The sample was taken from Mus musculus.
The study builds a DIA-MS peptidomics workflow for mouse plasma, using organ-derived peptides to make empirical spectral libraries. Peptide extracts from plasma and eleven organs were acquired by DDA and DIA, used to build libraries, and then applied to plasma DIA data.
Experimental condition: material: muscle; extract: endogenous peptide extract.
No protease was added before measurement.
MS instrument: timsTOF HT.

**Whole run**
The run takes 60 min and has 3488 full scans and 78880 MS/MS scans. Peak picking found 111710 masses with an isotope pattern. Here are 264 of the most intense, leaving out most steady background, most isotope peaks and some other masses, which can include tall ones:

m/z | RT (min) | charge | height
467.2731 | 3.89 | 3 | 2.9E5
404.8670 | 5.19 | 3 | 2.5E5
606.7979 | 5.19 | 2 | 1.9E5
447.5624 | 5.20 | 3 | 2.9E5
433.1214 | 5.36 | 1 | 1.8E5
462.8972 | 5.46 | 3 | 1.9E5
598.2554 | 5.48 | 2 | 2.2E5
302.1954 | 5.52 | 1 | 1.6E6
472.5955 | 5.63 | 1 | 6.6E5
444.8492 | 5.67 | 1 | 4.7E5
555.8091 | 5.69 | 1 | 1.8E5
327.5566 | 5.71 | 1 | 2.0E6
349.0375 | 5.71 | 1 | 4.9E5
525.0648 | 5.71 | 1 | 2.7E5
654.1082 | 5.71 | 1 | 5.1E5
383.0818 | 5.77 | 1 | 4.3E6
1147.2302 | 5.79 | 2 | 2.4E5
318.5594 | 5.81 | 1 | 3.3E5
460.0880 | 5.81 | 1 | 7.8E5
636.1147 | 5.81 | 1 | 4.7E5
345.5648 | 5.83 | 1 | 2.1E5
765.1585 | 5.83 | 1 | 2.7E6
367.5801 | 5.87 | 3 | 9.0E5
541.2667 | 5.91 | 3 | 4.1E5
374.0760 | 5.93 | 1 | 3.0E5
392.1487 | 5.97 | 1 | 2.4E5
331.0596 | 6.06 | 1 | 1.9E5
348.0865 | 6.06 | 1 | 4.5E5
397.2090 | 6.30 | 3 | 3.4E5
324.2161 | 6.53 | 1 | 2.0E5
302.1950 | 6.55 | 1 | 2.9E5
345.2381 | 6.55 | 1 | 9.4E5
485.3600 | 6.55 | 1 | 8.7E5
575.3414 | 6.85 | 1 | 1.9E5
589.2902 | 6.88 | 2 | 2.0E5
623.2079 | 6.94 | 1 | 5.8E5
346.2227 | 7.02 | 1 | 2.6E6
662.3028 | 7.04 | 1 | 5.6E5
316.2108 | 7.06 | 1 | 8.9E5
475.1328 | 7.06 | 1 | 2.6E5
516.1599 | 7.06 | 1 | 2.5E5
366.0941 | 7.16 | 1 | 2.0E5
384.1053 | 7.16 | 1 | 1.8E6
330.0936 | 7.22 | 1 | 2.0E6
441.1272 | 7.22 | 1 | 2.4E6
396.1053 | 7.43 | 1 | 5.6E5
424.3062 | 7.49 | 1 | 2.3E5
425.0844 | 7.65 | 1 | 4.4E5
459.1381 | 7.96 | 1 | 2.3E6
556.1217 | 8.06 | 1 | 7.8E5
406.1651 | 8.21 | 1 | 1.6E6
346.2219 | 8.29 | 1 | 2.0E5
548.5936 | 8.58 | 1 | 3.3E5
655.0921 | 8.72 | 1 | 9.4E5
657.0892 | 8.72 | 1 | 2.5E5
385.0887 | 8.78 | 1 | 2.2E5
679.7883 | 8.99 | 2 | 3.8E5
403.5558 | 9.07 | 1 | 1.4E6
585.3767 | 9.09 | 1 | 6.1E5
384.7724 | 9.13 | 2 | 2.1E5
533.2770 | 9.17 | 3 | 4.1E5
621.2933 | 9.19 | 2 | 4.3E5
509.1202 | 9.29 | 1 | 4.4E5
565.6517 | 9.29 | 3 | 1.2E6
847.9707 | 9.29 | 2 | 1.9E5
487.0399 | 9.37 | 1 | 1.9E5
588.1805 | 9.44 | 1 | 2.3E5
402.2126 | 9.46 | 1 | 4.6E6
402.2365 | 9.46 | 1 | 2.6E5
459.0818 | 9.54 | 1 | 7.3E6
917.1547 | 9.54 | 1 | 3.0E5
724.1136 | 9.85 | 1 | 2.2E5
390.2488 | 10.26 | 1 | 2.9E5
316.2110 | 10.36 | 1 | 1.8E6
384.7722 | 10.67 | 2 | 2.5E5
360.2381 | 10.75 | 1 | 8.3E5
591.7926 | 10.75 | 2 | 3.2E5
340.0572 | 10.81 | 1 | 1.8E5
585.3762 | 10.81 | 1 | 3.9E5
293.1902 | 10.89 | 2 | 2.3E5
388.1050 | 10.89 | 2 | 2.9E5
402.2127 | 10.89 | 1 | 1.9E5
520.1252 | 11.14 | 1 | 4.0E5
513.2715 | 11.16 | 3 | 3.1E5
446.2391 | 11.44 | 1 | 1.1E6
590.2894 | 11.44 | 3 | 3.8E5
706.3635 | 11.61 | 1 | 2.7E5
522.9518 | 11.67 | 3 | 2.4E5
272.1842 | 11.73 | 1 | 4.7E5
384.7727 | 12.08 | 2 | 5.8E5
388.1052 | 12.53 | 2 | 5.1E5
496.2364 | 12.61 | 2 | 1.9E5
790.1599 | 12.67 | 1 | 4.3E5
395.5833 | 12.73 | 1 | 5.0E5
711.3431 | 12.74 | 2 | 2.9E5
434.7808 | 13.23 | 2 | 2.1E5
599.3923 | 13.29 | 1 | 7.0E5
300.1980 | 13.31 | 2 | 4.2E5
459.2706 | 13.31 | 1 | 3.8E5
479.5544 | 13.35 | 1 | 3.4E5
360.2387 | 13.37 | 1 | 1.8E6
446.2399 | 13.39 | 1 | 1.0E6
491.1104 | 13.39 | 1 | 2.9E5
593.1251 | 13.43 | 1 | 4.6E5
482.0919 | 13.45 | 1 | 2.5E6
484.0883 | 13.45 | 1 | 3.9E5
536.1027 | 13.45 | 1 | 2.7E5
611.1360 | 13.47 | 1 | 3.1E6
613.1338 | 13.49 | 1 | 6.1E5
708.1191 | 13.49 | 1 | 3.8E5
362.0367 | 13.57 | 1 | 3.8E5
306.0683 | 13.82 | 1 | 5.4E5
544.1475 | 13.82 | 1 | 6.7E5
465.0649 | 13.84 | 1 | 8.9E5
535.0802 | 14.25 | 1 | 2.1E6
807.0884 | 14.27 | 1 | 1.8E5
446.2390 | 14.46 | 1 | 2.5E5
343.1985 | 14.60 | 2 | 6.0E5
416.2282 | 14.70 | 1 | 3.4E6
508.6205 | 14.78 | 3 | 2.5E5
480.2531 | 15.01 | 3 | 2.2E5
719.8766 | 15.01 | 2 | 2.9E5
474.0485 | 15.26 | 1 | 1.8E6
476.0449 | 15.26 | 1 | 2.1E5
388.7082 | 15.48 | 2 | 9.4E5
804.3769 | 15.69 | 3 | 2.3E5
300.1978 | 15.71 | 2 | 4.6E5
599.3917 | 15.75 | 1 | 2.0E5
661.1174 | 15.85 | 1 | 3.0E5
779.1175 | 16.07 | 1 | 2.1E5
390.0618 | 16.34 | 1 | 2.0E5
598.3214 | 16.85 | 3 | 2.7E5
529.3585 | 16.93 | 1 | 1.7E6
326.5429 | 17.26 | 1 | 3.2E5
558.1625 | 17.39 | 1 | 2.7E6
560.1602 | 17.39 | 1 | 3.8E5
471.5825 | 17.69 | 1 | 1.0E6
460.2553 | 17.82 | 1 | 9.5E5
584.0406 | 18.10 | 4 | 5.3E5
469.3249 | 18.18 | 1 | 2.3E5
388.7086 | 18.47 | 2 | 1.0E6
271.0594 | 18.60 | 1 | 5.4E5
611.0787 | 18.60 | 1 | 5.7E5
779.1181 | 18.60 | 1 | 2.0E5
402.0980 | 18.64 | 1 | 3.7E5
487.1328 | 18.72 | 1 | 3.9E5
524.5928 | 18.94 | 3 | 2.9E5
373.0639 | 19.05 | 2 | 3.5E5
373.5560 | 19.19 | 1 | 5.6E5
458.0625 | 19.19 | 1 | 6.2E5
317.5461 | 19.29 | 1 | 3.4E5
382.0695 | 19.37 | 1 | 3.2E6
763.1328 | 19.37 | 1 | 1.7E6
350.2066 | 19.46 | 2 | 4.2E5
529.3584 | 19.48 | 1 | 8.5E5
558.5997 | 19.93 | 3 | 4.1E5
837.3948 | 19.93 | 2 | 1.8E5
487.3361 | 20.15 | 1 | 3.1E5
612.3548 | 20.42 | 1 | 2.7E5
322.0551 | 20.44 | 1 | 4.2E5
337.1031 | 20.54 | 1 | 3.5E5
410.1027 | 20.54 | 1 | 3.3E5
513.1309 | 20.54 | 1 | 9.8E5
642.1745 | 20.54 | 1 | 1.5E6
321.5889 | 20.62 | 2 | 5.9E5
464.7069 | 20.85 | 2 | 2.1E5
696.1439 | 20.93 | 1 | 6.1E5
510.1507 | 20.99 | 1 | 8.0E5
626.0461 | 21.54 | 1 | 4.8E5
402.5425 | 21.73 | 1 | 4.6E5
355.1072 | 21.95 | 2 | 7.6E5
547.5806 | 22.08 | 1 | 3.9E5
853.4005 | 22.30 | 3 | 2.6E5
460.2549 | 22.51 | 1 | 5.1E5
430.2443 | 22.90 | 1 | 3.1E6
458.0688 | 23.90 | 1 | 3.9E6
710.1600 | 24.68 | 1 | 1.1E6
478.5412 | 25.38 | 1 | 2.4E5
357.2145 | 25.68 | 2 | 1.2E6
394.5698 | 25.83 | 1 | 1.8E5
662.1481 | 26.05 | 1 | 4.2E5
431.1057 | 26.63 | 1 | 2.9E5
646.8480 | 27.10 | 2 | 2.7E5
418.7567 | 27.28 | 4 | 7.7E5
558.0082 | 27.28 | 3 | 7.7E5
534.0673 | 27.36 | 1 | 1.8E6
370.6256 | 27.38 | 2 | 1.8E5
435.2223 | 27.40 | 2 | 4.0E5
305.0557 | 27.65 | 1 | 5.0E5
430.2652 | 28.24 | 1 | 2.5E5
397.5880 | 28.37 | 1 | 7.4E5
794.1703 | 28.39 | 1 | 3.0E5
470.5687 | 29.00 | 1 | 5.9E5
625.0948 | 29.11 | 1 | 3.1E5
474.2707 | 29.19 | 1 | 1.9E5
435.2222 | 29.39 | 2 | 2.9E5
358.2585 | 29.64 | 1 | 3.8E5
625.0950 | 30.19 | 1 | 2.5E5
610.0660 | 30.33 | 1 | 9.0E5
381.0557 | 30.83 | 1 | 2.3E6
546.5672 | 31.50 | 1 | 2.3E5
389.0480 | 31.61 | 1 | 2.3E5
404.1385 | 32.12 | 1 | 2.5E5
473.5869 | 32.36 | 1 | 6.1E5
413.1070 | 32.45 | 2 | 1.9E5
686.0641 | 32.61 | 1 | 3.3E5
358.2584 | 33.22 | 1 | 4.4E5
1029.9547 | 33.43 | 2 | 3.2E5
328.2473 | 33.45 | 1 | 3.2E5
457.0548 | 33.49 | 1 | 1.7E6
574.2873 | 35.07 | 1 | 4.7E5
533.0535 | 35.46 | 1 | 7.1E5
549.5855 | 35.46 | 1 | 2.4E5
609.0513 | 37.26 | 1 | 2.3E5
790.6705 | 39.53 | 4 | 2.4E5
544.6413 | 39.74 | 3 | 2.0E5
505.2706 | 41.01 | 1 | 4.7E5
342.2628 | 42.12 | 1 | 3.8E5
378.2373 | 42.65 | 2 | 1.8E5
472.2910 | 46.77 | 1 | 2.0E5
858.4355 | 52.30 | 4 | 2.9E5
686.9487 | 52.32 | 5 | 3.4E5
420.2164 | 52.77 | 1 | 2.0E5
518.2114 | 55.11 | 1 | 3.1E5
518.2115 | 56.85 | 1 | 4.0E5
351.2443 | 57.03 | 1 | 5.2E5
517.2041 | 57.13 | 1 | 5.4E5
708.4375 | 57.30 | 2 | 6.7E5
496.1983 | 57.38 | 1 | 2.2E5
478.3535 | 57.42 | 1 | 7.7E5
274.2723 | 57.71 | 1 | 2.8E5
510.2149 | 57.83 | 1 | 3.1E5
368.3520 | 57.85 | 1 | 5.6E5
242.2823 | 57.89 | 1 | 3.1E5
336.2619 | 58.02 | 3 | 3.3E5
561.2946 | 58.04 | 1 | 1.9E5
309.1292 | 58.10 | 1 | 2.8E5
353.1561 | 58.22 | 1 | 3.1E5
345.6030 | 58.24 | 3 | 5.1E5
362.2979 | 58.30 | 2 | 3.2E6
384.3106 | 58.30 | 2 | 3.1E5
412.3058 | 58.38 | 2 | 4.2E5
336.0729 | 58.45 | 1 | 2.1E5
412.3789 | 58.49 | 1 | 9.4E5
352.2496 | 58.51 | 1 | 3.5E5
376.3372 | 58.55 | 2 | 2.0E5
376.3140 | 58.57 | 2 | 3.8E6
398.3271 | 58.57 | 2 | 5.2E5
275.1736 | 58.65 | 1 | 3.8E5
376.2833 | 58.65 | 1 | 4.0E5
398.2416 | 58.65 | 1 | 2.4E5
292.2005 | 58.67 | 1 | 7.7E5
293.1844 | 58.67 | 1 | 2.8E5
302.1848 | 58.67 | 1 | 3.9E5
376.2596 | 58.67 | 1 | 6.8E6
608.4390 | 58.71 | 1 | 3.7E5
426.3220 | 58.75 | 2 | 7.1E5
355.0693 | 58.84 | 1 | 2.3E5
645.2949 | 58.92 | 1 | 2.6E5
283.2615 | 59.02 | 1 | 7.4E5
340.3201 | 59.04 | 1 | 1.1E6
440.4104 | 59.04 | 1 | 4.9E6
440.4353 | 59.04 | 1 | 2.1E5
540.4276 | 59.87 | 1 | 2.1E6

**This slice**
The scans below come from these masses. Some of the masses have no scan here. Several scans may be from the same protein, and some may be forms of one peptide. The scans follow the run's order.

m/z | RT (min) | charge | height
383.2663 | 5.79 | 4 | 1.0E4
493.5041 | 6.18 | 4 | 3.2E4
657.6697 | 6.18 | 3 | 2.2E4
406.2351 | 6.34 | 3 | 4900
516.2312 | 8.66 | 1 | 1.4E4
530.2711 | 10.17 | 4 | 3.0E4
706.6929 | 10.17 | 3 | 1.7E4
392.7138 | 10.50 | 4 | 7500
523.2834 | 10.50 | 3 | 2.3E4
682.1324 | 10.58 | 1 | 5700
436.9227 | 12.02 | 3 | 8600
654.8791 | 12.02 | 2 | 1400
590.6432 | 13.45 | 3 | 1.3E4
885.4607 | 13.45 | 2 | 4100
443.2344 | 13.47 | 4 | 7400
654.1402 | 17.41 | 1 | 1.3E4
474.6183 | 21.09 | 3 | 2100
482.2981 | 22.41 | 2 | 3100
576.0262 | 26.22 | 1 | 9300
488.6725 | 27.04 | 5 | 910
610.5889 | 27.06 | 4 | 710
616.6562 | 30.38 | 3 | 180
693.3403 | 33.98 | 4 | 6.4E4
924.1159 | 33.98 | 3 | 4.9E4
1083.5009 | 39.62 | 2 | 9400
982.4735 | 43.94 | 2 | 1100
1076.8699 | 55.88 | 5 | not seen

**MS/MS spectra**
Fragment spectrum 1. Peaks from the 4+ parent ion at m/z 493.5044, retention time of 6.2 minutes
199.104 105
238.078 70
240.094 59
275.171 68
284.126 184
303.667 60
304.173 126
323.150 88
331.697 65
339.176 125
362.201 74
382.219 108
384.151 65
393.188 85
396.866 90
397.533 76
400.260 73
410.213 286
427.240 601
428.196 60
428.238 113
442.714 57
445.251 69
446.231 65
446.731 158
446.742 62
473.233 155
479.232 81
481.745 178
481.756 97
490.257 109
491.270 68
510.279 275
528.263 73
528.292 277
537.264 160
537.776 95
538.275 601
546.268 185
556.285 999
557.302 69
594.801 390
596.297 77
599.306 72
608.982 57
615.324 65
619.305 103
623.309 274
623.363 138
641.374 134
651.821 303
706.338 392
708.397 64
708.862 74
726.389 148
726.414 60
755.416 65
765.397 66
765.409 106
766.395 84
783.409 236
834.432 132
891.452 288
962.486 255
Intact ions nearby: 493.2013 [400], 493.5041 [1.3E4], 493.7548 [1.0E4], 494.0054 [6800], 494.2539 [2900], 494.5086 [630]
Top candidate: EARAQIGGPEAGKSEQSGAK (almost certain)
Protein: Heat shock protein beta-1 (Hspb1, P14602)
Peak identities:
m/z 275.171: y3
m/z 284.126: int GPE
m/z 339.176: b3-18
m/z 362.201: y4
m/z 396.866: y12(3+)
m/z 410.213: b4-18
m/z 427.240: int ARAQ
m/z 446.231: y9(2+)
m/z 473.233: y5-17
m/z 481.745: y10(2+)
m/z 490.257: y5
m/z 528.292: a5
m/z 537.264: b16(3+)
m/z 538.275: b5-18
m/z 546.268: y11(2+)
m/z 556.285: b5
m/z 594.801: y12(2+)
m/z 619.305: y6
m/z 623.309: y13(2+)
m/z 651.821: y14(2+)
m/z 706.338: y7
m/z 726.389: b7
m/z 755.416: a8
m/z 765.397: b8-18
m/z 766.395: b8-17
m/z 783.409: b8
m/z 834.432: y8
m/z 891.452: y9
m/z 962.486: y10

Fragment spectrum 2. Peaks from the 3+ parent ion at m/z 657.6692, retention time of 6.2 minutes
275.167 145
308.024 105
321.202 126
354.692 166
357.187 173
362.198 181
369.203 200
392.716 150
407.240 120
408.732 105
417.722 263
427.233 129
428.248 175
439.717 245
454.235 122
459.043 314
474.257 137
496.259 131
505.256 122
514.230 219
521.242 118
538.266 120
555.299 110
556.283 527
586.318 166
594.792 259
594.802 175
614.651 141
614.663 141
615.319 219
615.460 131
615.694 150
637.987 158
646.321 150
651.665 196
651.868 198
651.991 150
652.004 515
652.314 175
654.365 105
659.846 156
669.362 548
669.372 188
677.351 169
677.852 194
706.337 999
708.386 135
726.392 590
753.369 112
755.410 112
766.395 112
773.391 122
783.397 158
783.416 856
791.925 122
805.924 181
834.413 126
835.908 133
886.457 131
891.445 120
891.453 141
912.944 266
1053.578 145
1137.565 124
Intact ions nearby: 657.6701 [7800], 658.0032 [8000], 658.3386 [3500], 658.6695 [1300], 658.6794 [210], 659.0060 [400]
The same neutral mass as scan 1, in a different charge state and at about the same time. The peaks in common include scan 1's b5, b7, b8, y3, y4, y7, y9 and y12(2+).
Top candidate: EARAQIGGPEAGKSEQSGAK (almost certain)
Protein: Heat shock protein beta-1 (Hspb1, P14602)
Peak identities:
m/z 275.167: y3
m/z 354.692: b7-18(2+)
m/z 357.187: b3
m/z 362.198: y4
m/z 417.722: y8(2+)
m/z 496.259: b10-18(2+)
m/z 505.256: b10(2+)
m/z 538.266: b5-18
m/z 556.283: b5
m/z 594.792: y12(2+)
m/z 614.651: y19(3+)
m/z 651.665: p-18(3+)
m/z 651.991: p-17(3+)
m/z 669.372: b6
m/z 706.337: y7
m/z 708.386: b7-18
m/z 726.392: b7
m/z 766.395: b8-17
m/z 783.416: b8
m/z 891.453: y9
m/z 912.944: b19(2+)
m/z 1137.565: b12

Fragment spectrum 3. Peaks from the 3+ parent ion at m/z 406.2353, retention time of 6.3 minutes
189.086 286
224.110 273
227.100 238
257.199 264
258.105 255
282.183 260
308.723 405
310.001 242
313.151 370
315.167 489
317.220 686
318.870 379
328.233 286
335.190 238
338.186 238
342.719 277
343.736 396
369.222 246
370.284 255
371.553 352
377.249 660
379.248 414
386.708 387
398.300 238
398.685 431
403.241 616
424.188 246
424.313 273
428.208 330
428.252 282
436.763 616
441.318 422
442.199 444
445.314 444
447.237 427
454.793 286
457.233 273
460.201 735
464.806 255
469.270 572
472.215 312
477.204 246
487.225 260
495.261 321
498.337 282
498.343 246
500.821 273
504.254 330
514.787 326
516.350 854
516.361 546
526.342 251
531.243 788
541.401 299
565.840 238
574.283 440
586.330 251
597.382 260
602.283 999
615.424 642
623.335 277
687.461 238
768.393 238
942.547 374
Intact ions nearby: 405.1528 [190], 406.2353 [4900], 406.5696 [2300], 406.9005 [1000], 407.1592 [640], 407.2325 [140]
Top candidate: SEKDAAVAKKLG (almost certain)
Protein: Calsequestrin-1 (Casq1, O09165)
Peak identities:
m/z 189.086: a2
m/z 315.167: int KDA
m/z 317.220: y3
m/z 328.233: int AKK
m/z 343.736: y7(2+)
m/z 370.284: int KKL
m/z 379.248: y8(2+)
m/z 428.252: y9-17(2+)
m/z 436.763: y9(2+)
m/z 441.318: int AKKL
m/z 442.199: b4-18
m/z 445.314: y4
m/z 460.201: b4
m/z 500.821: y10(2+)
m/z 514.787: b10(2+)
m/z 516.350: y5
m/z 531.243: b5
m/z 574.283: a6
m/z 602.283: b6
m/z 615.424: y6

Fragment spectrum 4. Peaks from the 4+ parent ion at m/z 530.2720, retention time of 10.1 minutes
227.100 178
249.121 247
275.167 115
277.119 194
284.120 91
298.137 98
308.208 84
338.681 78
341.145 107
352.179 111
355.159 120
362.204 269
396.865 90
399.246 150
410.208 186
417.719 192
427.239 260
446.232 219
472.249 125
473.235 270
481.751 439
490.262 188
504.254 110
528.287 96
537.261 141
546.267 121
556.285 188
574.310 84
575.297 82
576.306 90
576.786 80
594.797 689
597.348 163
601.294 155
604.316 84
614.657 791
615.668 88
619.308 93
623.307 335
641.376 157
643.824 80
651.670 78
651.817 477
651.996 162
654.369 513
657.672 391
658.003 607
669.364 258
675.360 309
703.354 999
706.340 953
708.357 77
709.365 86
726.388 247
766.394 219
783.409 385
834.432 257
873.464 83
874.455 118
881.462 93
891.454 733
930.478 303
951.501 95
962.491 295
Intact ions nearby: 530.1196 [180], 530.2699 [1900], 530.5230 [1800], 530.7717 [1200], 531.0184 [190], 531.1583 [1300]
Relative to scan 1, this peptide measures about 147.07 Da heavier. The peaks in common include that scan's y9(2+), y10, y10(2+), y11(2+), y12(2+), y12(3+), y13(2+) and y14(2+). Shifted by that mass: that scan's b5 to 703.354 (b6 here), b7 to 873.464 (b8 here), b8 to 930.478 (b9 here).
Top candidate: FEARAQIGGPEAGKSEQSGAK (almost certain)
Protein: Heat shock protein beta-1 (Hspb1, P14602)
Peak identities:
m/z 249.121: a2
m/z 275.167: y3
m/z 277.119: b2
m/z 341.145: int GGPE
m/z 352.179: b6(2+)
m/z 355.159: int GPEA
m/z 362.204: y4
m/z 396.865: y12(3+)
m/z 417.719: y8(2+)
m/z 427.239: int ARAQ
m/z 446.232: y9(2+)
m/z 472.249: y5-18
m/z 473.235: y5-17
m/z 481.751: y10(2+)
m/z 490.262: y5
m/z 504.254: b4
m/z 537.261: y11-18(2+)
m/z 546.267: y11(2+)
m/z 575.297: b5
m/z 594.797: y12(2+)
m/z 601.294: y6-18
m/z 614.657: y19(3+)
m/z 619.308: y6
m/z 623.307: y13(2+)
m/z 651.817: y14(2+)
m/z 657.672: y20(3+)
m/z 658.003: y20(3+) iso1
m/z 675.360: a6
m/z 703.354: b6
m/z 706.340: y7
m/z 708.357: y15(2+)
m/z 834.432: y8
m/z 873.464: b8
m/z 891.454: y9
m/z 930.478: b9
m/z 962.491: y10

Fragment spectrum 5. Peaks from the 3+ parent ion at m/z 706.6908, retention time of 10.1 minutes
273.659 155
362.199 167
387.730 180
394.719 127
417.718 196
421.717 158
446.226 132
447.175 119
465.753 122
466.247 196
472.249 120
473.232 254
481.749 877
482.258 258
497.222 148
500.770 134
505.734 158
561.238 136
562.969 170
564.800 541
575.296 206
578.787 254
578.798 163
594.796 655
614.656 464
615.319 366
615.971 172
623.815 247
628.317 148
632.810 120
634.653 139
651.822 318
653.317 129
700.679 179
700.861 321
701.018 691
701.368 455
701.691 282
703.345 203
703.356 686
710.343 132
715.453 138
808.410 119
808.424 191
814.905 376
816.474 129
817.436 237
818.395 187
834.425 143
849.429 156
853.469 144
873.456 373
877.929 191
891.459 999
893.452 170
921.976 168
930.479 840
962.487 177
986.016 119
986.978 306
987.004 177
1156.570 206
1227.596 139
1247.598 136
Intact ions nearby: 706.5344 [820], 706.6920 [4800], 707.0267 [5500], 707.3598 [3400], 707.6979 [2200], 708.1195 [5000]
Same neutral mass as scan 4, in a different charge state and at about the same time. The peaks in common include scan 4's y8(2+), y9, y9(2+), y10, y10(2+), y12(2+), y14(2+) and y19(3+).
Top candidate: FEARAQIGGPEAGKSEQSGAK (almost certain)
Protein: Heat shock protein beta-1 (Hspb1, P14602)
Peak identities:
m/z 362.199: y4
m/z 417.718: y8(2+)
m/z 446.226: y9(2+)
m/z 472.249: y5-18
m/z 473.232: y5-17
m/z 481.749: y10(2+)
m/z 575.296: b5
m/z 578.787: b11(2+)
m/z 594.796: y12(2+)
m/z 614.656: y19(3+)
m/z 651.822: y14(2+)
m/z 700.679: p-18(3+)
m/z 701.018: p-17(3+)
m/z 703.356: b6
m/z 814.905: b16(2+)
m/z 834.425: y8
m/z 873.456: b8
m/z 891.459: y9
m/z 930.479: b9
m/z 962.487: y10
m/z 986.016: y20(2+)
m/z 1156.570: b11
m/z 1227.596: b12

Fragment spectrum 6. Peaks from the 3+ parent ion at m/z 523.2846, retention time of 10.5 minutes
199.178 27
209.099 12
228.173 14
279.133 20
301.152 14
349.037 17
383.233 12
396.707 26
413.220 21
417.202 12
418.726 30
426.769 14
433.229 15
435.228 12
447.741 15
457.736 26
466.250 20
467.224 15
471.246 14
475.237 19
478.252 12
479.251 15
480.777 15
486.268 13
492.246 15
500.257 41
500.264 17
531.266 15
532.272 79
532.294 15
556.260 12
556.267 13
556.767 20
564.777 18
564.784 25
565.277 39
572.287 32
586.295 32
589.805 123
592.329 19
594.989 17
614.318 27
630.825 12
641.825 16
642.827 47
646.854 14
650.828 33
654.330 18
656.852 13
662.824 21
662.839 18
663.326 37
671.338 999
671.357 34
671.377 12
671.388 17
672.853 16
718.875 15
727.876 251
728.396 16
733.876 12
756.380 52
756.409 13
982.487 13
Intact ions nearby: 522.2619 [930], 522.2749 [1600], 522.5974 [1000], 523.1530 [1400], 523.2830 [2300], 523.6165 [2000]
Top candidate: IIGGVESRPHSRPY (almost certain)
Protein: Mast cell protease 4 (Mcpt4, P21812) (or a close relative)
Peak identities:
m/z 199.178: a2
m/z 279.133: y2
m/z 435.228: y3
m/z 447.741: y7-18(2+)
m/z 478.252: int SRPH
m/z 500.257: y8(2+)
m/z 556.267: y9-17(2+)
m/z 564.784: y9(2+)
m/z 614.318: y10(2+)
m/z 642.827: y11(2+)
m/z 662.824: y12-17(2+)
m/z 671.338: y12(2+)
m/z 718.875: y13-18(2+)
m/z 727.876: y13(2+)
m/z 756.380: y6
m/z 982.487: y8-17

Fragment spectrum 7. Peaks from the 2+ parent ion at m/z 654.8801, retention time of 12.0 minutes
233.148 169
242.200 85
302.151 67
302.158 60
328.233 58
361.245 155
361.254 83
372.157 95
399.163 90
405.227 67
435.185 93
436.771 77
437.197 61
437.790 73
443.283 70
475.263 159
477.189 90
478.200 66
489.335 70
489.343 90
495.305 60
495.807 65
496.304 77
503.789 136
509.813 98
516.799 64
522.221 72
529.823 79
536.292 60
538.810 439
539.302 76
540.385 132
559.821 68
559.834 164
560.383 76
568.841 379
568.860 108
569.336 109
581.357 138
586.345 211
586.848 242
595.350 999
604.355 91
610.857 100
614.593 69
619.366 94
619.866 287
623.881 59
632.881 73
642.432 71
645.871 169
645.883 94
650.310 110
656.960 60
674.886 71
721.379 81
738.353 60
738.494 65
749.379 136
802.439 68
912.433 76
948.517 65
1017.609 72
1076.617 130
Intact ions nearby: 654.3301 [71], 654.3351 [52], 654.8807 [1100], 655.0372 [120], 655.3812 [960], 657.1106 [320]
Top candidate: ATFDSKVAKKLT (almost certain)
Protein: Calsequestrin-1 (Casq1, O09165)
Peak identities:
m/z 233.148: y2
m/z 302.151: b3-18
m/z 328.233: int AKK
m/z 361.245: y3
m/z 435.185: b4
m/z 437.790: y8(2+)
m/z 489.343: y4
m/z 495.305: y9(2+)
m/z 495.807: y9(2+) iso1
m/z 496.304: y9(2+) iso2
m/z 522.221: b5
m/z 538.810: b10(2+)
m/z 559.834: y10-18(2+)
m/z 560.383: y5
m/z 568.841: y10(2+)
m/z 586.345: b11-18(2+)
m/z 586.848: b11-17(2+)
m/z 595.350: b11(2+)
m/z 610.857: y11-17(2+)
m/z 619.366: y11(2+)
m/z 645.871: p-18(2+)
m/z 650.310: b6
m/z 749.379: b7
m/z 948.517: b9
m/z 1076.617: b10

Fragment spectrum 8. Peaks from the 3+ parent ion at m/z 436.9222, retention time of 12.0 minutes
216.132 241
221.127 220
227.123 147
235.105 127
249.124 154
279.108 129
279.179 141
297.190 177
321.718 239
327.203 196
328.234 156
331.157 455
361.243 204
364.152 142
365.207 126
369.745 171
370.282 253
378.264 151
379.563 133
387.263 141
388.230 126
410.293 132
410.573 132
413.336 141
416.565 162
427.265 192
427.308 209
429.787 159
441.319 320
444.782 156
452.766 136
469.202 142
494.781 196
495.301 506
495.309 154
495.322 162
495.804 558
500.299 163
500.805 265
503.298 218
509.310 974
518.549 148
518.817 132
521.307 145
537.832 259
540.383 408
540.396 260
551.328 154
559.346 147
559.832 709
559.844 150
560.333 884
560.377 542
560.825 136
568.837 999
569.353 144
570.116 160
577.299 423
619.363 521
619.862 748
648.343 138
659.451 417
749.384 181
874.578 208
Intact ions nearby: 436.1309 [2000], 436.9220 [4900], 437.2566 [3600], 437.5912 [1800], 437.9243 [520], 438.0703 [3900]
Same neutral mass as scan 7, at another charge and at about the same time. Shared peaks include scan 7's b7, y3, y5, y9(2+), y10(2+) and y11(2+).
Top candidate: ATFDSKVAKKLT (almost certain)
Protein: Calsequestrin-1 (Casq1, O09165)
Peak identities:
m/z 321.718: y6-17(2+)
m/z 328.234: int AKK
m/z 361.243: y3
m/z 364.152: int TFD
m/z 370.282: int KKL
m/z 379.563: y10(3+)
m/z 441.319: int AKKL
m/z 495.301: y9(2+)
m/z 495.804: y9(2+) iso1
m/z 559.832: y10-18(2+)
m/z 560.333: y10-17(2+)
m/z 560.377: y5
m/z 568.837: y10(2+)
m/z 619.363: y11(2+)
m/z 619.862: y11(2+) iso1
m/z 659.451: y6
m/z 749.384: b7
m/z 874.578: y8

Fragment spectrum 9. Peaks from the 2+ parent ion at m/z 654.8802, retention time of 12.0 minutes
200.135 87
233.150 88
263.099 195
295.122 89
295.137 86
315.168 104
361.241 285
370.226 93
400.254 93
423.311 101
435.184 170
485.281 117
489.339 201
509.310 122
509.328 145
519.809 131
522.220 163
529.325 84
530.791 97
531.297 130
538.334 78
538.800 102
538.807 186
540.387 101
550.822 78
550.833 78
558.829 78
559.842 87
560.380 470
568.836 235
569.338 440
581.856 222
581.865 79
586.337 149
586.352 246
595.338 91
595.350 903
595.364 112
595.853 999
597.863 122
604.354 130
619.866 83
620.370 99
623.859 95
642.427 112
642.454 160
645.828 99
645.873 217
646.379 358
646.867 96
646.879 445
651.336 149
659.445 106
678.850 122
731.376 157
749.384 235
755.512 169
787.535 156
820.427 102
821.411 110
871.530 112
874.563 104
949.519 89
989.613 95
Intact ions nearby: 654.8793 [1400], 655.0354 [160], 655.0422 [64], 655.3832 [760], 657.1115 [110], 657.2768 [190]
The same precursor as scan 7 and at about the same time. Shared peaks include that scan's b7, b10(2+), b11(2+), y2, y3, y4, y5 and y10(2+).
Top candidate: ATFDSKVAKKLT (almost certain)
Protein: Calsequestrin-1 (Casq1, O09165)
Peak identities:
m/z 233.150: y2
m/z 361.241: y3
m/z 435.184: b4
m/z 489.339: y4
m/z 522.220: b5
m/z 538.807: b10(2+)
m/z 559.842: y10-18(2+)
m/z 560.380: y5
m/z 568.836: y10(2+)
m/z 586.352: b11-18(2+)
m/z 595.350: b11(2+)
m/z 595.853: b11(2+) iso1
m/z 642.427: y6-17
m/z 645.873: p-18(2+)
m/z 659.445: y6
m/z 731.376: b7-18
m/z 749.384: b7
m/z 787.535: y7
m/z 820.427: b8
m/z 874.563: y8
m/z 989.613: y9

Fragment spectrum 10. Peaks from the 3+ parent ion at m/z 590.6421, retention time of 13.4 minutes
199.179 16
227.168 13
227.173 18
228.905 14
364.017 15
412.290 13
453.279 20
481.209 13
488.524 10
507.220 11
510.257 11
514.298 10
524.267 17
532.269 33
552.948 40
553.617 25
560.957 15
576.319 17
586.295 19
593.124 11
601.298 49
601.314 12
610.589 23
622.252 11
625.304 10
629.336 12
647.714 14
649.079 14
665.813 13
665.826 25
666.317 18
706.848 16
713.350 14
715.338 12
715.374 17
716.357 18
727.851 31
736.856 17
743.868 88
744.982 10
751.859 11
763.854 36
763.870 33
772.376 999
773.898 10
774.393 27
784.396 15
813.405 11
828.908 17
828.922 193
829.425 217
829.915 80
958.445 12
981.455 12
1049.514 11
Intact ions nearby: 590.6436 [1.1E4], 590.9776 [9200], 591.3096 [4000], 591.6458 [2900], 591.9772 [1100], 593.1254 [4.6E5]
Compared with scan 6, this peptide measures about 202.07 Da heavier. Moved by the same mass, divided by the ion's charge: that scan's y2 to 481.209 (y4 here), y6 to 958.445 (y8 here), y8(2+) to 601.298 (y10(2+) here), y9(2+) to 665.826 (y11(2+) here), y11(2+) to 743.868 (y13(2+) here).
Top candidate: IIGGVESRPHSRPYMA (highly likely)
Protein: Mast cell protease 4 (Mcpt4, P21812) (or a close relative)
Peak identities:
m/z 199.179: a2
m/z 227.173: b2
m/z 481.209: y4
m/z 552.948: y15(3+)
m/z 601.298: y10(2+)
m/z 665.826: y11(2+)
m/z 706.848: y12-17(2+)
m/z 743.868: y13(2+)
m/z 763.854: y14-17(2+)
m/z 772.376: y14(2+)
m/z 828.922: y15(2+)
m/z 829.425: y15(2+) iso1
m/z 958.445: y8

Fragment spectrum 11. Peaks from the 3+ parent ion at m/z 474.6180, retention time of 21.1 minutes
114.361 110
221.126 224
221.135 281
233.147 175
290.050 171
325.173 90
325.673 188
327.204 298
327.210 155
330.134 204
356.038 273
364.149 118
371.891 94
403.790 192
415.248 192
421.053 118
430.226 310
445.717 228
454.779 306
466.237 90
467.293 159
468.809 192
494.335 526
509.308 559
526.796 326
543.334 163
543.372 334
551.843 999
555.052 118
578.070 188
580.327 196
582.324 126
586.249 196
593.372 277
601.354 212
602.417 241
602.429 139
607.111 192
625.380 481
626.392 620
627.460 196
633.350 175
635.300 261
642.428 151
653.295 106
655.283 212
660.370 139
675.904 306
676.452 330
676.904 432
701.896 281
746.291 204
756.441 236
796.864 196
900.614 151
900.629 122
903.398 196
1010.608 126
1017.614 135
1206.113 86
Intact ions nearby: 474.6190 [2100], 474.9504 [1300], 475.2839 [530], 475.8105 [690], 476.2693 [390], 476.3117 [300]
Against scan 9, the neutral mass is about 113.09 Da heavier. Shifted by that mass, divided by the ion's charge: that scan's y4 to 602.429 (y5 here), y7 to 900.629 (y8 here), y10(2+) to 625.380 (y11(2+) here).
Top candidate: ATFDSKVAKKLTL (almost certain)
Protein: Calsequestrin-1 (Casq1, O09165)
Peak identities:
m/z 233.147: y2
m/z 364.149: int TFD
m/z 494.335: y9(2+)
m/z 543.334: y10-17(2+)
m/z 551.843: y10(2+)
m/z 602.429: y5
m/z 625.380: y11(2+)
m/z 675.904: y12(2+)
m/z 900.629: y8

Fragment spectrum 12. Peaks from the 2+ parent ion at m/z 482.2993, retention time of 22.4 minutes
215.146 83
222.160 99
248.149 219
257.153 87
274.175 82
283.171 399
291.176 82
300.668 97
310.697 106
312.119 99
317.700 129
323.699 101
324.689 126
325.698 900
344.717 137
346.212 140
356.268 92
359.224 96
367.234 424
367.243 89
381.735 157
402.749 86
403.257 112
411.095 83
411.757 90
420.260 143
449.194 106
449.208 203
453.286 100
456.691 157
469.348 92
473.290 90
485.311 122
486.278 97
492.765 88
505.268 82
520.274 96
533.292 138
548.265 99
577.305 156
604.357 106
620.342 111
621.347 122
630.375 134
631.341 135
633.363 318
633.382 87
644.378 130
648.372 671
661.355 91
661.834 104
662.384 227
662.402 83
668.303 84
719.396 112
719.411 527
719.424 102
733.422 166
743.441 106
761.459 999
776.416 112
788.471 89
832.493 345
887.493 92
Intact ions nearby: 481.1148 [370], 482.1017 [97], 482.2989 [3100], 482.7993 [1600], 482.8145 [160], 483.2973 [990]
Top candidate: KKYEVLAL (highly likely)
Protein: Calsequestrin-1 (Casq1, O09165)
Peak identities:
m/z 324.689: b5(2+)
m/z 420.260: b3
m/z 473.290: p-18(2+)
m/z 505.268: int YEVL
m/z 520.274: int KYEV
m/z 631.341: b5-17
m/z 648.372: b5
m/z 743.441: b6-18
m/z 761.459: b6
m/z 832.493: b7

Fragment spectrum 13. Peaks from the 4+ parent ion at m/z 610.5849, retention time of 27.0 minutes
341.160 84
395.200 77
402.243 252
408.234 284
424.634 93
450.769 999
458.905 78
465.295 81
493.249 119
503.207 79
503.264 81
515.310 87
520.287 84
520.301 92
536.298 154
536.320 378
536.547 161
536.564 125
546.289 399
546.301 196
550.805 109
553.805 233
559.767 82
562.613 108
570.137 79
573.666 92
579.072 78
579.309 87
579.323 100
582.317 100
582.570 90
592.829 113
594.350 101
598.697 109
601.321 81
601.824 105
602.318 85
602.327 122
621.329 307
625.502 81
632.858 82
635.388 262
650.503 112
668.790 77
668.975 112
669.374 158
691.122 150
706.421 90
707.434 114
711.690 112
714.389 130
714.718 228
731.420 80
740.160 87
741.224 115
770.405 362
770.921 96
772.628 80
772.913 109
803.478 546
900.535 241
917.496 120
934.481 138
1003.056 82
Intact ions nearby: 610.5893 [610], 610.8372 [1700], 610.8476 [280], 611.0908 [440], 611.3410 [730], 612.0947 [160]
Top candidate: AGVAHGIVSYGRGDAKPPAVFTRI (highly likely)
Protein: Mast cell protease 4 (Mcpt4, P21812)
Peak identities:
m/z 402.243: y7(2+)
m/z 450.769: y8(2+)
m/z 493.249: b6
m/z 536.320: y4
m/z 546.289: b17(3+)
m/z 553.805: y21(4+)
m/z 592.829: y23(4+)
m/z 602.318: b19(3+)
m/z 635.388: y5
m/z 706.421: y6
m/z 714.389: y20(3+)
m/z 714.718: y20(3+) iso1
m/z 770.405: b16(2+)
m/z 803.478: y7
m/z 900.535: y8
m/z 917.496: y17(2+)

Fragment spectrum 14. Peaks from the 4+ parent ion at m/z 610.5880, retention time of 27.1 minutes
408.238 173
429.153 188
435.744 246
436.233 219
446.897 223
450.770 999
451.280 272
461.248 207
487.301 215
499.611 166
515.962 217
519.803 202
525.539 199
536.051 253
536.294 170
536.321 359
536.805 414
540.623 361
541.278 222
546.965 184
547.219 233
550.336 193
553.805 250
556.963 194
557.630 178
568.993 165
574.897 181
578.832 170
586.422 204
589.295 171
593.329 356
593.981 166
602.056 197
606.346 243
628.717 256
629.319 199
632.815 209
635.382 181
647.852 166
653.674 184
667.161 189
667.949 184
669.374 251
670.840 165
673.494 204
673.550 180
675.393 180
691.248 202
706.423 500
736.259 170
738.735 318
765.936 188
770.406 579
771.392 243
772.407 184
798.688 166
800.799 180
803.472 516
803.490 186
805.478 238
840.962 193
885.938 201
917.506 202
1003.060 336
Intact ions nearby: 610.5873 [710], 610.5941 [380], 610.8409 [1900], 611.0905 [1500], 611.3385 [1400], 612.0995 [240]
The same precursor as scan 13 and at about the same time. The peaks in common include scan 13's b16(2+), y4, y5, y6, y7, y8(2+), y17(2+) and y21(4+).
Top candidate: AGVAHGIVSYGRGDAKPPAVFTRI (highly likely)
Protein: Mast cell protease 4 (Mcpt4, P21812)
Peak identities:
m/z 408.238: a5
m/z 436.233: b5
m/z 450.770: y8(2+)
m/z 536.321: y4
m/z 550.336: y10(2+)
m/z 553.805: y21(4+)
m/z 606.346: b7
m/z 635.382: y5
m/z 670.840: b14(2+)
m/z 706.423: y6
m/z 770.406: b16(2+)
m/z 803.472: y7
m/z 917.506: y17(2+)

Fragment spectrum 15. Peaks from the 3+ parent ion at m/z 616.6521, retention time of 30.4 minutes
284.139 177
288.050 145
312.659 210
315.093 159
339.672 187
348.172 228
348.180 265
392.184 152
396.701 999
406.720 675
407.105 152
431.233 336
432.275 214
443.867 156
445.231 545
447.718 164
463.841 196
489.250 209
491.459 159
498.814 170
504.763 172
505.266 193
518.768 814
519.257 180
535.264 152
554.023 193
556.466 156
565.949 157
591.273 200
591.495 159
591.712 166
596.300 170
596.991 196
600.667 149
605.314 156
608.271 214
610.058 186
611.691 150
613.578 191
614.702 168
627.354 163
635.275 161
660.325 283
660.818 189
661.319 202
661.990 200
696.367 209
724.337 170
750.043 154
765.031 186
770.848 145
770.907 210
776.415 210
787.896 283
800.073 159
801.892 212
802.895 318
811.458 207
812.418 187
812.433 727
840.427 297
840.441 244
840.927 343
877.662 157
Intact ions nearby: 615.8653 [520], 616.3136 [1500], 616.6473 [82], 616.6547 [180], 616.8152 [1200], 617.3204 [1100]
Top candidate: PAEGRSPPPFPGEPWKV (highly likely)
Protein: Heat shock protein beta-8 (Hspb8, Q9JK92)
Peak identities:
m/z 348.180: b7(2+)
m/z 396.701: b8(2+)
m/z 406.720: y7(2+)
m/z 445.231: b9(2+)
m/z 518.768: b10(2+)
m/z 660.325: b13(2+)
m/z 801.892: b15(2+)
m/z 812.433: y7
m/z 840.427: y15(2+)
m/z 840.927: y15(2+) iso1

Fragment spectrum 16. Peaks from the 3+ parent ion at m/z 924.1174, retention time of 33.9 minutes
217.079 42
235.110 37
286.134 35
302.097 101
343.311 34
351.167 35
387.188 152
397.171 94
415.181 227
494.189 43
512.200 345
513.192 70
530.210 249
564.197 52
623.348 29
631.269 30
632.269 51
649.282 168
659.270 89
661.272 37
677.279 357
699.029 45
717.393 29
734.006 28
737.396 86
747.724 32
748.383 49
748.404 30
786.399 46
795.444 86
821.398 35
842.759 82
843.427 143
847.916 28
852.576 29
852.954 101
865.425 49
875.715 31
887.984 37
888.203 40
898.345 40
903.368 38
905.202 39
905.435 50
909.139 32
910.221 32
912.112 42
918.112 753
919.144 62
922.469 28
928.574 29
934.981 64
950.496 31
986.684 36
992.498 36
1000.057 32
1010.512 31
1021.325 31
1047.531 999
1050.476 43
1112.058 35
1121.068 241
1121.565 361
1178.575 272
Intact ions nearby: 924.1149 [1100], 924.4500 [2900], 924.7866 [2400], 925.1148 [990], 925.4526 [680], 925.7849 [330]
Top candidate: EDGLDFPEYDGVDRVINVNAKNYK (highly likely)
Protein: Calsequestrin-1 (Casq1, O09165)
Peak identities:
m/z 217.079: a2
m/z 302.097: b3
m/z 387.188: a4
m/z 397.171: b4-18
m/z 415.181: b4
m/z 512.200: b5-18
m/z 530.210: b5
m/z 623.348: y5
m/z 649.282: a6
m/z 659.270: b6-18
m/z 677.279: b6
m/z 717.393: y12(2+)
m/z 737.396: y6
m/z 795.444: y14(2+)
m/z 842.759: y22(3+)
m/z 852.954: y15(2+)
m/z 903.368: b8
m/z 918.112: p-18(3+)
m/z 950.496: y8
m/z 1047.531: y18(2+)
m/z 1112.058: y19-18(2+)
m/z 1121.068: y19(2+)
m/z 1121.565: y19(2+) iso1
m/z 1178.575: y20(2+)

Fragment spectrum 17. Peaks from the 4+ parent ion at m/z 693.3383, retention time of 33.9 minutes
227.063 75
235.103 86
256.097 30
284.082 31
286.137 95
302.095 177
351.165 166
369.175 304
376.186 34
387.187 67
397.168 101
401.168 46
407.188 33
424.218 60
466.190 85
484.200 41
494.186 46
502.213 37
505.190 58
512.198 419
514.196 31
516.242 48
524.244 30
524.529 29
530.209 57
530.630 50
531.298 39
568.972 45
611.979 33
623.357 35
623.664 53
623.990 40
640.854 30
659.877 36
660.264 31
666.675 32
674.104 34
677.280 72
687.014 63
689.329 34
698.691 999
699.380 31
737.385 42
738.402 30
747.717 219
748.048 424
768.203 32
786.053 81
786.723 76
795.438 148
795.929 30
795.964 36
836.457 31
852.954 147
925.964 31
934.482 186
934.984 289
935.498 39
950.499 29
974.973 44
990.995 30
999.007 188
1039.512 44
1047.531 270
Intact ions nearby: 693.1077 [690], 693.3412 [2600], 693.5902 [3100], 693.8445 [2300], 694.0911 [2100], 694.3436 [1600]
Same neutral mass as scan 16, at another charge and at about the same time. Shared peaks include scan 16's b5, b6, y5, y6, y8, y14(2+), y15(2+) and y18(2+).
Top candidate: EDGLDFPEYDGVDRVINVNAKNYK (almost certain)
Protein: Calsequestrin-1 (Casq1, O09165)
Peak identities:
m/z 227.063: b2-18
m/z 284.082: b3-18
m/z 286.137: int DGL
m/z 302.095: b3
m/z 376.186: int LDF
m/z 397.168: b4-18
m/z 401.168: int DGLD
m/z 407.188: y3-17
m/z 424.218: y3
m/z 502.213: a5
m/z 505.190: int PEYD
m/z 512.198: b5-18
m/z 530.209: b5
m/z 530.630: y14(3+)
m/z 568.972: y15(3+)
m/z 623.357: y5
m/z 659.877: y11(2+)
m/z 677.280: b6
m/z 698.691: y18(3+)
m/z 737.385: y6
m/z 747.717: y19(3+)
m/z 748.048: y19(3+) iso1
m/z 786.053: y20(3+)
m/z 795.438: y14(2+)
m/z 836.457: y7
m/z 852.954: y15(2+)
m/z 925.964: y16-17(2+)
m/z 934.482: y16(2+)
m/z 934.984: y16(2+) iso1
m/z 950.499: y8
m/z 999.007: y17(2+)
m/z 1047.531: y18(2+)

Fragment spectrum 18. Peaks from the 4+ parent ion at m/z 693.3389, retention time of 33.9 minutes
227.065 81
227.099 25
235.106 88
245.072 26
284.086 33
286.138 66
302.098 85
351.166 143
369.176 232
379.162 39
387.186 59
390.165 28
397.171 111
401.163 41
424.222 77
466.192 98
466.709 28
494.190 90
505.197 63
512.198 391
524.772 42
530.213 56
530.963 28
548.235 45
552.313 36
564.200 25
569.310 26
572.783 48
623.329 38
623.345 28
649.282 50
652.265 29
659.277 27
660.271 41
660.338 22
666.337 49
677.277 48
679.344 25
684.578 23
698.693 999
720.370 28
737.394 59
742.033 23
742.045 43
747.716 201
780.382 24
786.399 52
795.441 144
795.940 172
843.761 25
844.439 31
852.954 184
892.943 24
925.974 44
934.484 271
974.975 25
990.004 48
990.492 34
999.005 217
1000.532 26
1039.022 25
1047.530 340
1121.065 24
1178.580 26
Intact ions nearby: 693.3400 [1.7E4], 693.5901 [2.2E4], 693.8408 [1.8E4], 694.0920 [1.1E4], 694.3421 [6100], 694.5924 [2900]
The same precursor as scan 17 and at about the same time. Shared peaks include scan 17's y6, y14(2+), y15(2+), y16(2+), y17(2+), y18(2+), y18(3+) and y19(3+).
Top candidate: EDGLDFPEYDGVDRVINVNAKNYK (almost certain)
Protein: Calsequestrin-1 (Casq1, O09165)
Peak identities:
m/z 227.065: b2-18
m/z 245.072: b2
m/z 284.086: b3-18
m/z 286.138: int DGL
m/z 302.098: b3
m/z 390.165: int PEY
m/z 397.171: b4-18
m/z 401.163: int DGLD
m/z 424.222: y3
m/z 512.198: b5-18
m/z 530.213: b5
m/z 552.313: y4
m/z 623.329: y16(3+)
m/z 623.345: y5
m/z 649.282: a6
m/z 666.337: y17(3+)
m/z 677.277: b6
m/z 698.693: y18(3+)
m/z 720.370: y6-17
m/z 737.394: y6
m/z 747.716: y19(3+)
m/z 795.441: y14(2+)
m/z 795.940: y14(2+) iso1
m/z 844.439: y15-17(2+)
m/z 852.954: y15(2+)
m/z 925.974: y16-17(2+)
m/z 934.484: y16(2+)
m/z 990.004: y17-18(2+)
m/z 990.492: y17-17(2+)
m/z 999.005: y17(2+)
m/z 1039.022: y18-17(2+)
m/z 1047.530: y18(2+)
m/z 1121.065: y19(2+)
m/z 1178.580: y20(2+)

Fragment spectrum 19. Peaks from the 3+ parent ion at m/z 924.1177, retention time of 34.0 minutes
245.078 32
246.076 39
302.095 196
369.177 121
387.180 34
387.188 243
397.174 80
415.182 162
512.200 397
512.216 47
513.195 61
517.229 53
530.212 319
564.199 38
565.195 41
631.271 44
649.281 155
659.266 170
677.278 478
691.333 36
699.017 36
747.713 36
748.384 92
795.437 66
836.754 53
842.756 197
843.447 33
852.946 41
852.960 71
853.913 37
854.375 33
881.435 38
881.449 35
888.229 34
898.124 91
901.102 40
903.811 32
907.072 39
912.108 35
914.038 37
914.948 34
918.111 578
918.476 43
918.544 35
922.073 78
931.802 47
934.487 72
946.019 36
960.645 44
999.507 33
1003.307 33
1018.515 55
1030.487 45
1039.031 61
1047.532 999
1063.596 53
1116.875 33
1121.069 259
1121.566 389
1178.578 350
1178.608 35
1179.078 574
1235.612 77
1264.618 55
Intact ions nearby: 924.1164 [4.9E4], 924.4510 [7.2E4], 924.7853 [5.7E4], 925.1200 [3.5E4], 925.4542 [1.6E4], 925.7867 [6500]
The same precursor as scan 16 and at about the same time. The peaks in common include that scan's b5, b6, y14(2+), y15(2+), y18(2+), y19(2+), y20(2+) and y22(3+).
Top candidate: EDGLDFPEYDGVDRVINVNAKNYK (highly likely)
Protein: Calsequestrin-1 (Casq1, O09165)
Peak identities:
m/z 245.078: b2
m/z 302.095: b3
m/z 387.188: a4
m/z 397.174: b4-18
m/z 415.182: b4
m/z 512.200: b5-18
m/z 530.212: b5
m/z 649.281: a6
m/z 659.266: b6-18
m/z 677.278: b6
m/z 795.437: y14(2+)
m/z 842.756: y22(3+)
m/z 852.960: y15(2+)
m/z 854.375: b15(2+)
m/z 918.111: p-18(3+)
m/z 934.487: y16(2+)
m/z 1039.031: y18-17(2+)
m/z 1047.532: y18(2+)
m/z 1063.596: y9
m/z 1121.069: y19(2+)
m/z 1121.566: y19(2+) iso1
m/z 1178.578: y20(2+)
m/z 1179.078: y20(2+) iso1

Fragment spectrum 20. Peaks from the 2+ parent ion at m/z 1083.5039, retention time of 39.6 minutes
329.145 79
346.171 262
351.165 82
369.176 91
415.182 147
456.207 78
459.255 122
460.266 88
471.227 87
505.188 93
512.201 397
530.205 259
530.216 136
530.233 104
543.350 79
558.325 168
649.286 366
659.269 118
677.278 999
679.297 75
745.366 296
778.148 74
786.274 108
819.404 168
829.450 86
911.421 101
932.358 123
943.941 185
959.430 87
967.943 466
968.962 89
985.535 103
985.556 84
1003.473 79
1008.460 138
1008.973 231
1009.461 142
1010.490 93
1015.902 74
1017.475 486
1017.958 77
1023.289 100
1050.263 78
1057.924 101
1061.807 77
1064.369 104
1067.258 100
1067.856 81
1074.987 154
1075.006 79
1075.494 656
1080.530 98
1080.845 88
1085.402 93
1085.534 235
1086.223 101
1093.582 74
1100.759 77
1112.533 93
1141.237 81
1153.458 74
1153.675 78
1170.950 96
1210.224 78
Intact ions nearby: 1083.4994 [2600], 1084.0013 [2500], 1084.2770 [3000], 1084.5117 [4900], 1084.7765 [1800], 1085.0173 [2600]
Against scan 17, the neutral mass is about 604.33 Da lighter. Recurring here: scan 17's b5 and b6. Shifted by that mass, divided by the ion's charge: scan 17's y8 to 346.171 (y3 here), y18(2+) to 745.366 (y13(2+) here).
Top candidate: EDGLDFPEYDGVDRVINVN (almost certain)
Protein: Calsequestrin-1 (Casq1, O09165)
Peak identities:
m/z 329.145: y3-17
m/z 346.171: y3
m/z 415.182: b4
m/z 459.255: y4
m/z 512.201: b5-18
m/z 530.205: b5
m/z 558.325: y5
m/z 649.286: a6
m/z 659.269: b6-18
m/z 677.278: b6
m/z 745.366: y13(2+)
m/z 829.450: y7
m/z 959.430: b17-17(2+)
m/z 967.943: b17(2+)
m/z 985.535: y9
m/z 1008.460: b18-18(2+)
m/z 1008.973: b18-17(2+)
m/z 1017.475: b18(2+)
m/z 1074.987: p-17(2+)

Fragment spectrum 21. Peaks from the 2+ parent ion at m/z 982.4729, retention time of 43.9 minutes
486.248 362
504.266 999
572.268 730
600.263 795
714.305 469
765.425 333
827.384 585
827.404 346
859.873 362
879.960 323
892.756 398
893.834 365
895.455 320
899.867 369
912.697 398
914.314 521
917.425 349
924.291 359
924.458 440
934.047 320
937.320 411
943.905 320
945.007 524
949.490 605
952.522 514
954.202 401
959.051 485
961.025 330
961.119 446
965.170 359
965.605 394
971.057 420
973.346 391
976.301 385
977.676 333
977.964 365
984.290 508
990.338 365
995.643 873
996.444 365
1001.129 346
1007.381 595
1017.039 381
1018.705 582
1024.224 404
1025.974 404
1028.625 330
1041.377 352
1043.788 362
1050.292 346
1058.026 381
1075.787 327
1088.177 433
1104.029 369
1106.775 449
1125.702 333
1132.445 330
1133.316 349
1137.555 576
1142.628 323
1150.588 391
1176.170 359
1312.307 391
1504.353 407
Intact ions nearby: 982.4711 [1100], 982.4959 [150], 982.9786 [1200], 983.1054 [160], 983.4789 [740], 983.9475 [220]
Top candidate: DQDQINIGNAMFIEKDL (highly likely)
Protein: Serine protease inhibitor A3K (Serpina3k, P07759) (or a close relative)
Peak identities:
m/z 486.248: y4-18
m/z 504.266: y4
m/z 572.268: a5
m/z 600.263: b5
m/z 714.305: b6
m/z 827.384: b7
m/z 895.455: y7
m/z 1137.555: y10

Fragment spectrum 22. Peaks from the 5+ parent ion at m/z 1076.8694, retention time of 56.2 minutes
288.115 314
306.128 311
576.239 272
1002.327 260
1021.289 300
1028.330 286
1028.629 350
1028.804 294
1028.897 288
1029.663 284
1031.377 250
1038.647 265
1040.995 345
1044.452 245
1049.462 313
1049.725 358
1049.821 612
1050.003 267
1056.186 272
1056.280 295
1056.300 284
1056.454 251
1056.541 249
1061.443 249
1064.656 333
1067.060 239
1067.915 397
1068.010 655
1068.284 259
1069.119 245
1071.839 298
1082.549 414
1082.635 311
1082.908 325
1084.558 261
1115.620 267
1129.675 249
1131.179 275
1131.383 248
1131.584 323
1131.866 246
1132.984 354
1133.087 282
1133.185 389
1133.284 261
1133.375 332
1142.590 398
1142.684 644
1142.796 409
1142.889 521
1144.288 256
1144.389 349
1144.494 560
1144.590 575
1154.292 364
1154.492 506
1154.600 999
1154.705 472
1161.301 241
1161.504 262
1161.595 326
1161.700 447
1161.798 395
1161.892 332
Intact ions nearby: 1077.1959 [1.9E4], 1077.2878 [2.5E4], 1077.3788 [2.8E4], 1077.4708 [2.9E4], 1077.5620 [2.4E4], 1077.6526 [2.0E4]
Top candidate: no confident match

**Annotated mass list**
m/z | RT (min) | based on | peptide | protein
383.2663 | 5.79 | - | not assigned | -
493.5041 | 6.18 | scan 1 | EARAQIGGPEAGKSEQSGAK | Hspb1
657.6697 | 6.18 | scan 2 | EARAQIGGPEAGKSEQSGAK | Hspb1
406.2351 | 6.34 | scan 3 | SEKDAAVAKKLG | Casq1
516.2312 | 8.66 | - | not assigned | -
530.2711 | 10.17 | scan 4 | FEARAQIGGPEAGKSEQSGAK | Hspb1
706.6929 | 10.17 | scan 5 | FEARAQIGGPEAGKSEQSGAK | Hspb1
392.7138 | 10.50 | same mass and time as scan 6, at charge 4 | IIGGVESRPHSRPY | Mcpt4 (or a close relative)
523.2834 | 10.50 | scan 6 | IIGGVESRPHSRPY | Mcpt4 (or a close relative)
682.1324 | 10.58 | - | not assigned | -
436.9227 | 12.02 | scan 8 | ATFDSKVAKKLT | Casq1
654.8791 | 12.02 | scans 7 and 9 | ATFDSKVAKKLT | Casq1
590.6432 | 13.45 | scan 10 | IIGGVESRPHSRPYMA | Mcpt4 (or a close relative)
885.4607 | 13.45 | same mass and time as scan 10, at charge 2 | IIGGVESRPHSRPYMA | Mcpt4 (or a close relative)
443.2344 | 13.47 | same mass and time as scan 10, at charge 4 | IIGGVESRPHSRPYMA | Mcpt4 (or a close relative)
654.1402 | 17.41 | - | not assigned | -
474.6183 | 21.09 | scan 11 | ATFDSKVAKKLTL | Casq1
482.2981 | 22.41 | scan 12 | KKYEVLAL | Casq1
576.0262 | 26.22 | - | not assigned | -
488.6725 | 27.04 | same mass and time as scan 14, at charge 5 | AGVAHGIVSYGRGDAKPPAVFTRI | Mcpt4
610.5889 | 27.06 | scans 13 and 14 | AGVAHGIVSYGRGDAKPPAVFTRI | Mcpt4
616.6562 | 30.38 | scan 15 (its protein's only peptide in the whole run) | PAEGRSPPPFPGEPWKV | Hspb8 (rests on one peptide)
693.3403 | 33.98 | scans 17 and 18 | EDGLDFPEYDGVDRVINVNAKNYK | Casq1
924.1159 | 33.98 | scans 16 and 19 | EDGLDFPEYDGVDRVINVNAKNYK | Casq1
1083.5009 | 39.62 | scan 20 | EDGLDFPEYDGVDRVINVN | Casq1
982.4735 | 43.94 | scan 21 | DQDQINIGNAMFIEKDL | Serpina3k (or a close relative)
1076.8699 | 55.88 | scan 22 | not assigned | -

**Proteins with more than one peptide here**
- Scans 1, 2, 4 and 5: 2 peptides of Heat shock protein beta-1 (Hspb1, P14602). These scans cover residues 189-209 of its 209 residues.
- Scans 3, 7, 8, 9, 11, 12, 16, 17, 18, 19 and 20: 6 peptides of Calsequestrin-1 (Casq1, O09165). These scans cover residues 35-58, 62-69, 111-122 and 212-224 of its 405 residues.
- Scans 6, 10, 13 and 14: 3 peptides of Mast cell protease 4 (Mcpt4, P21812). These scans cover residues 21-36 and 209-232 of its 246 residues. 2 of the peptides could also come from a close relative.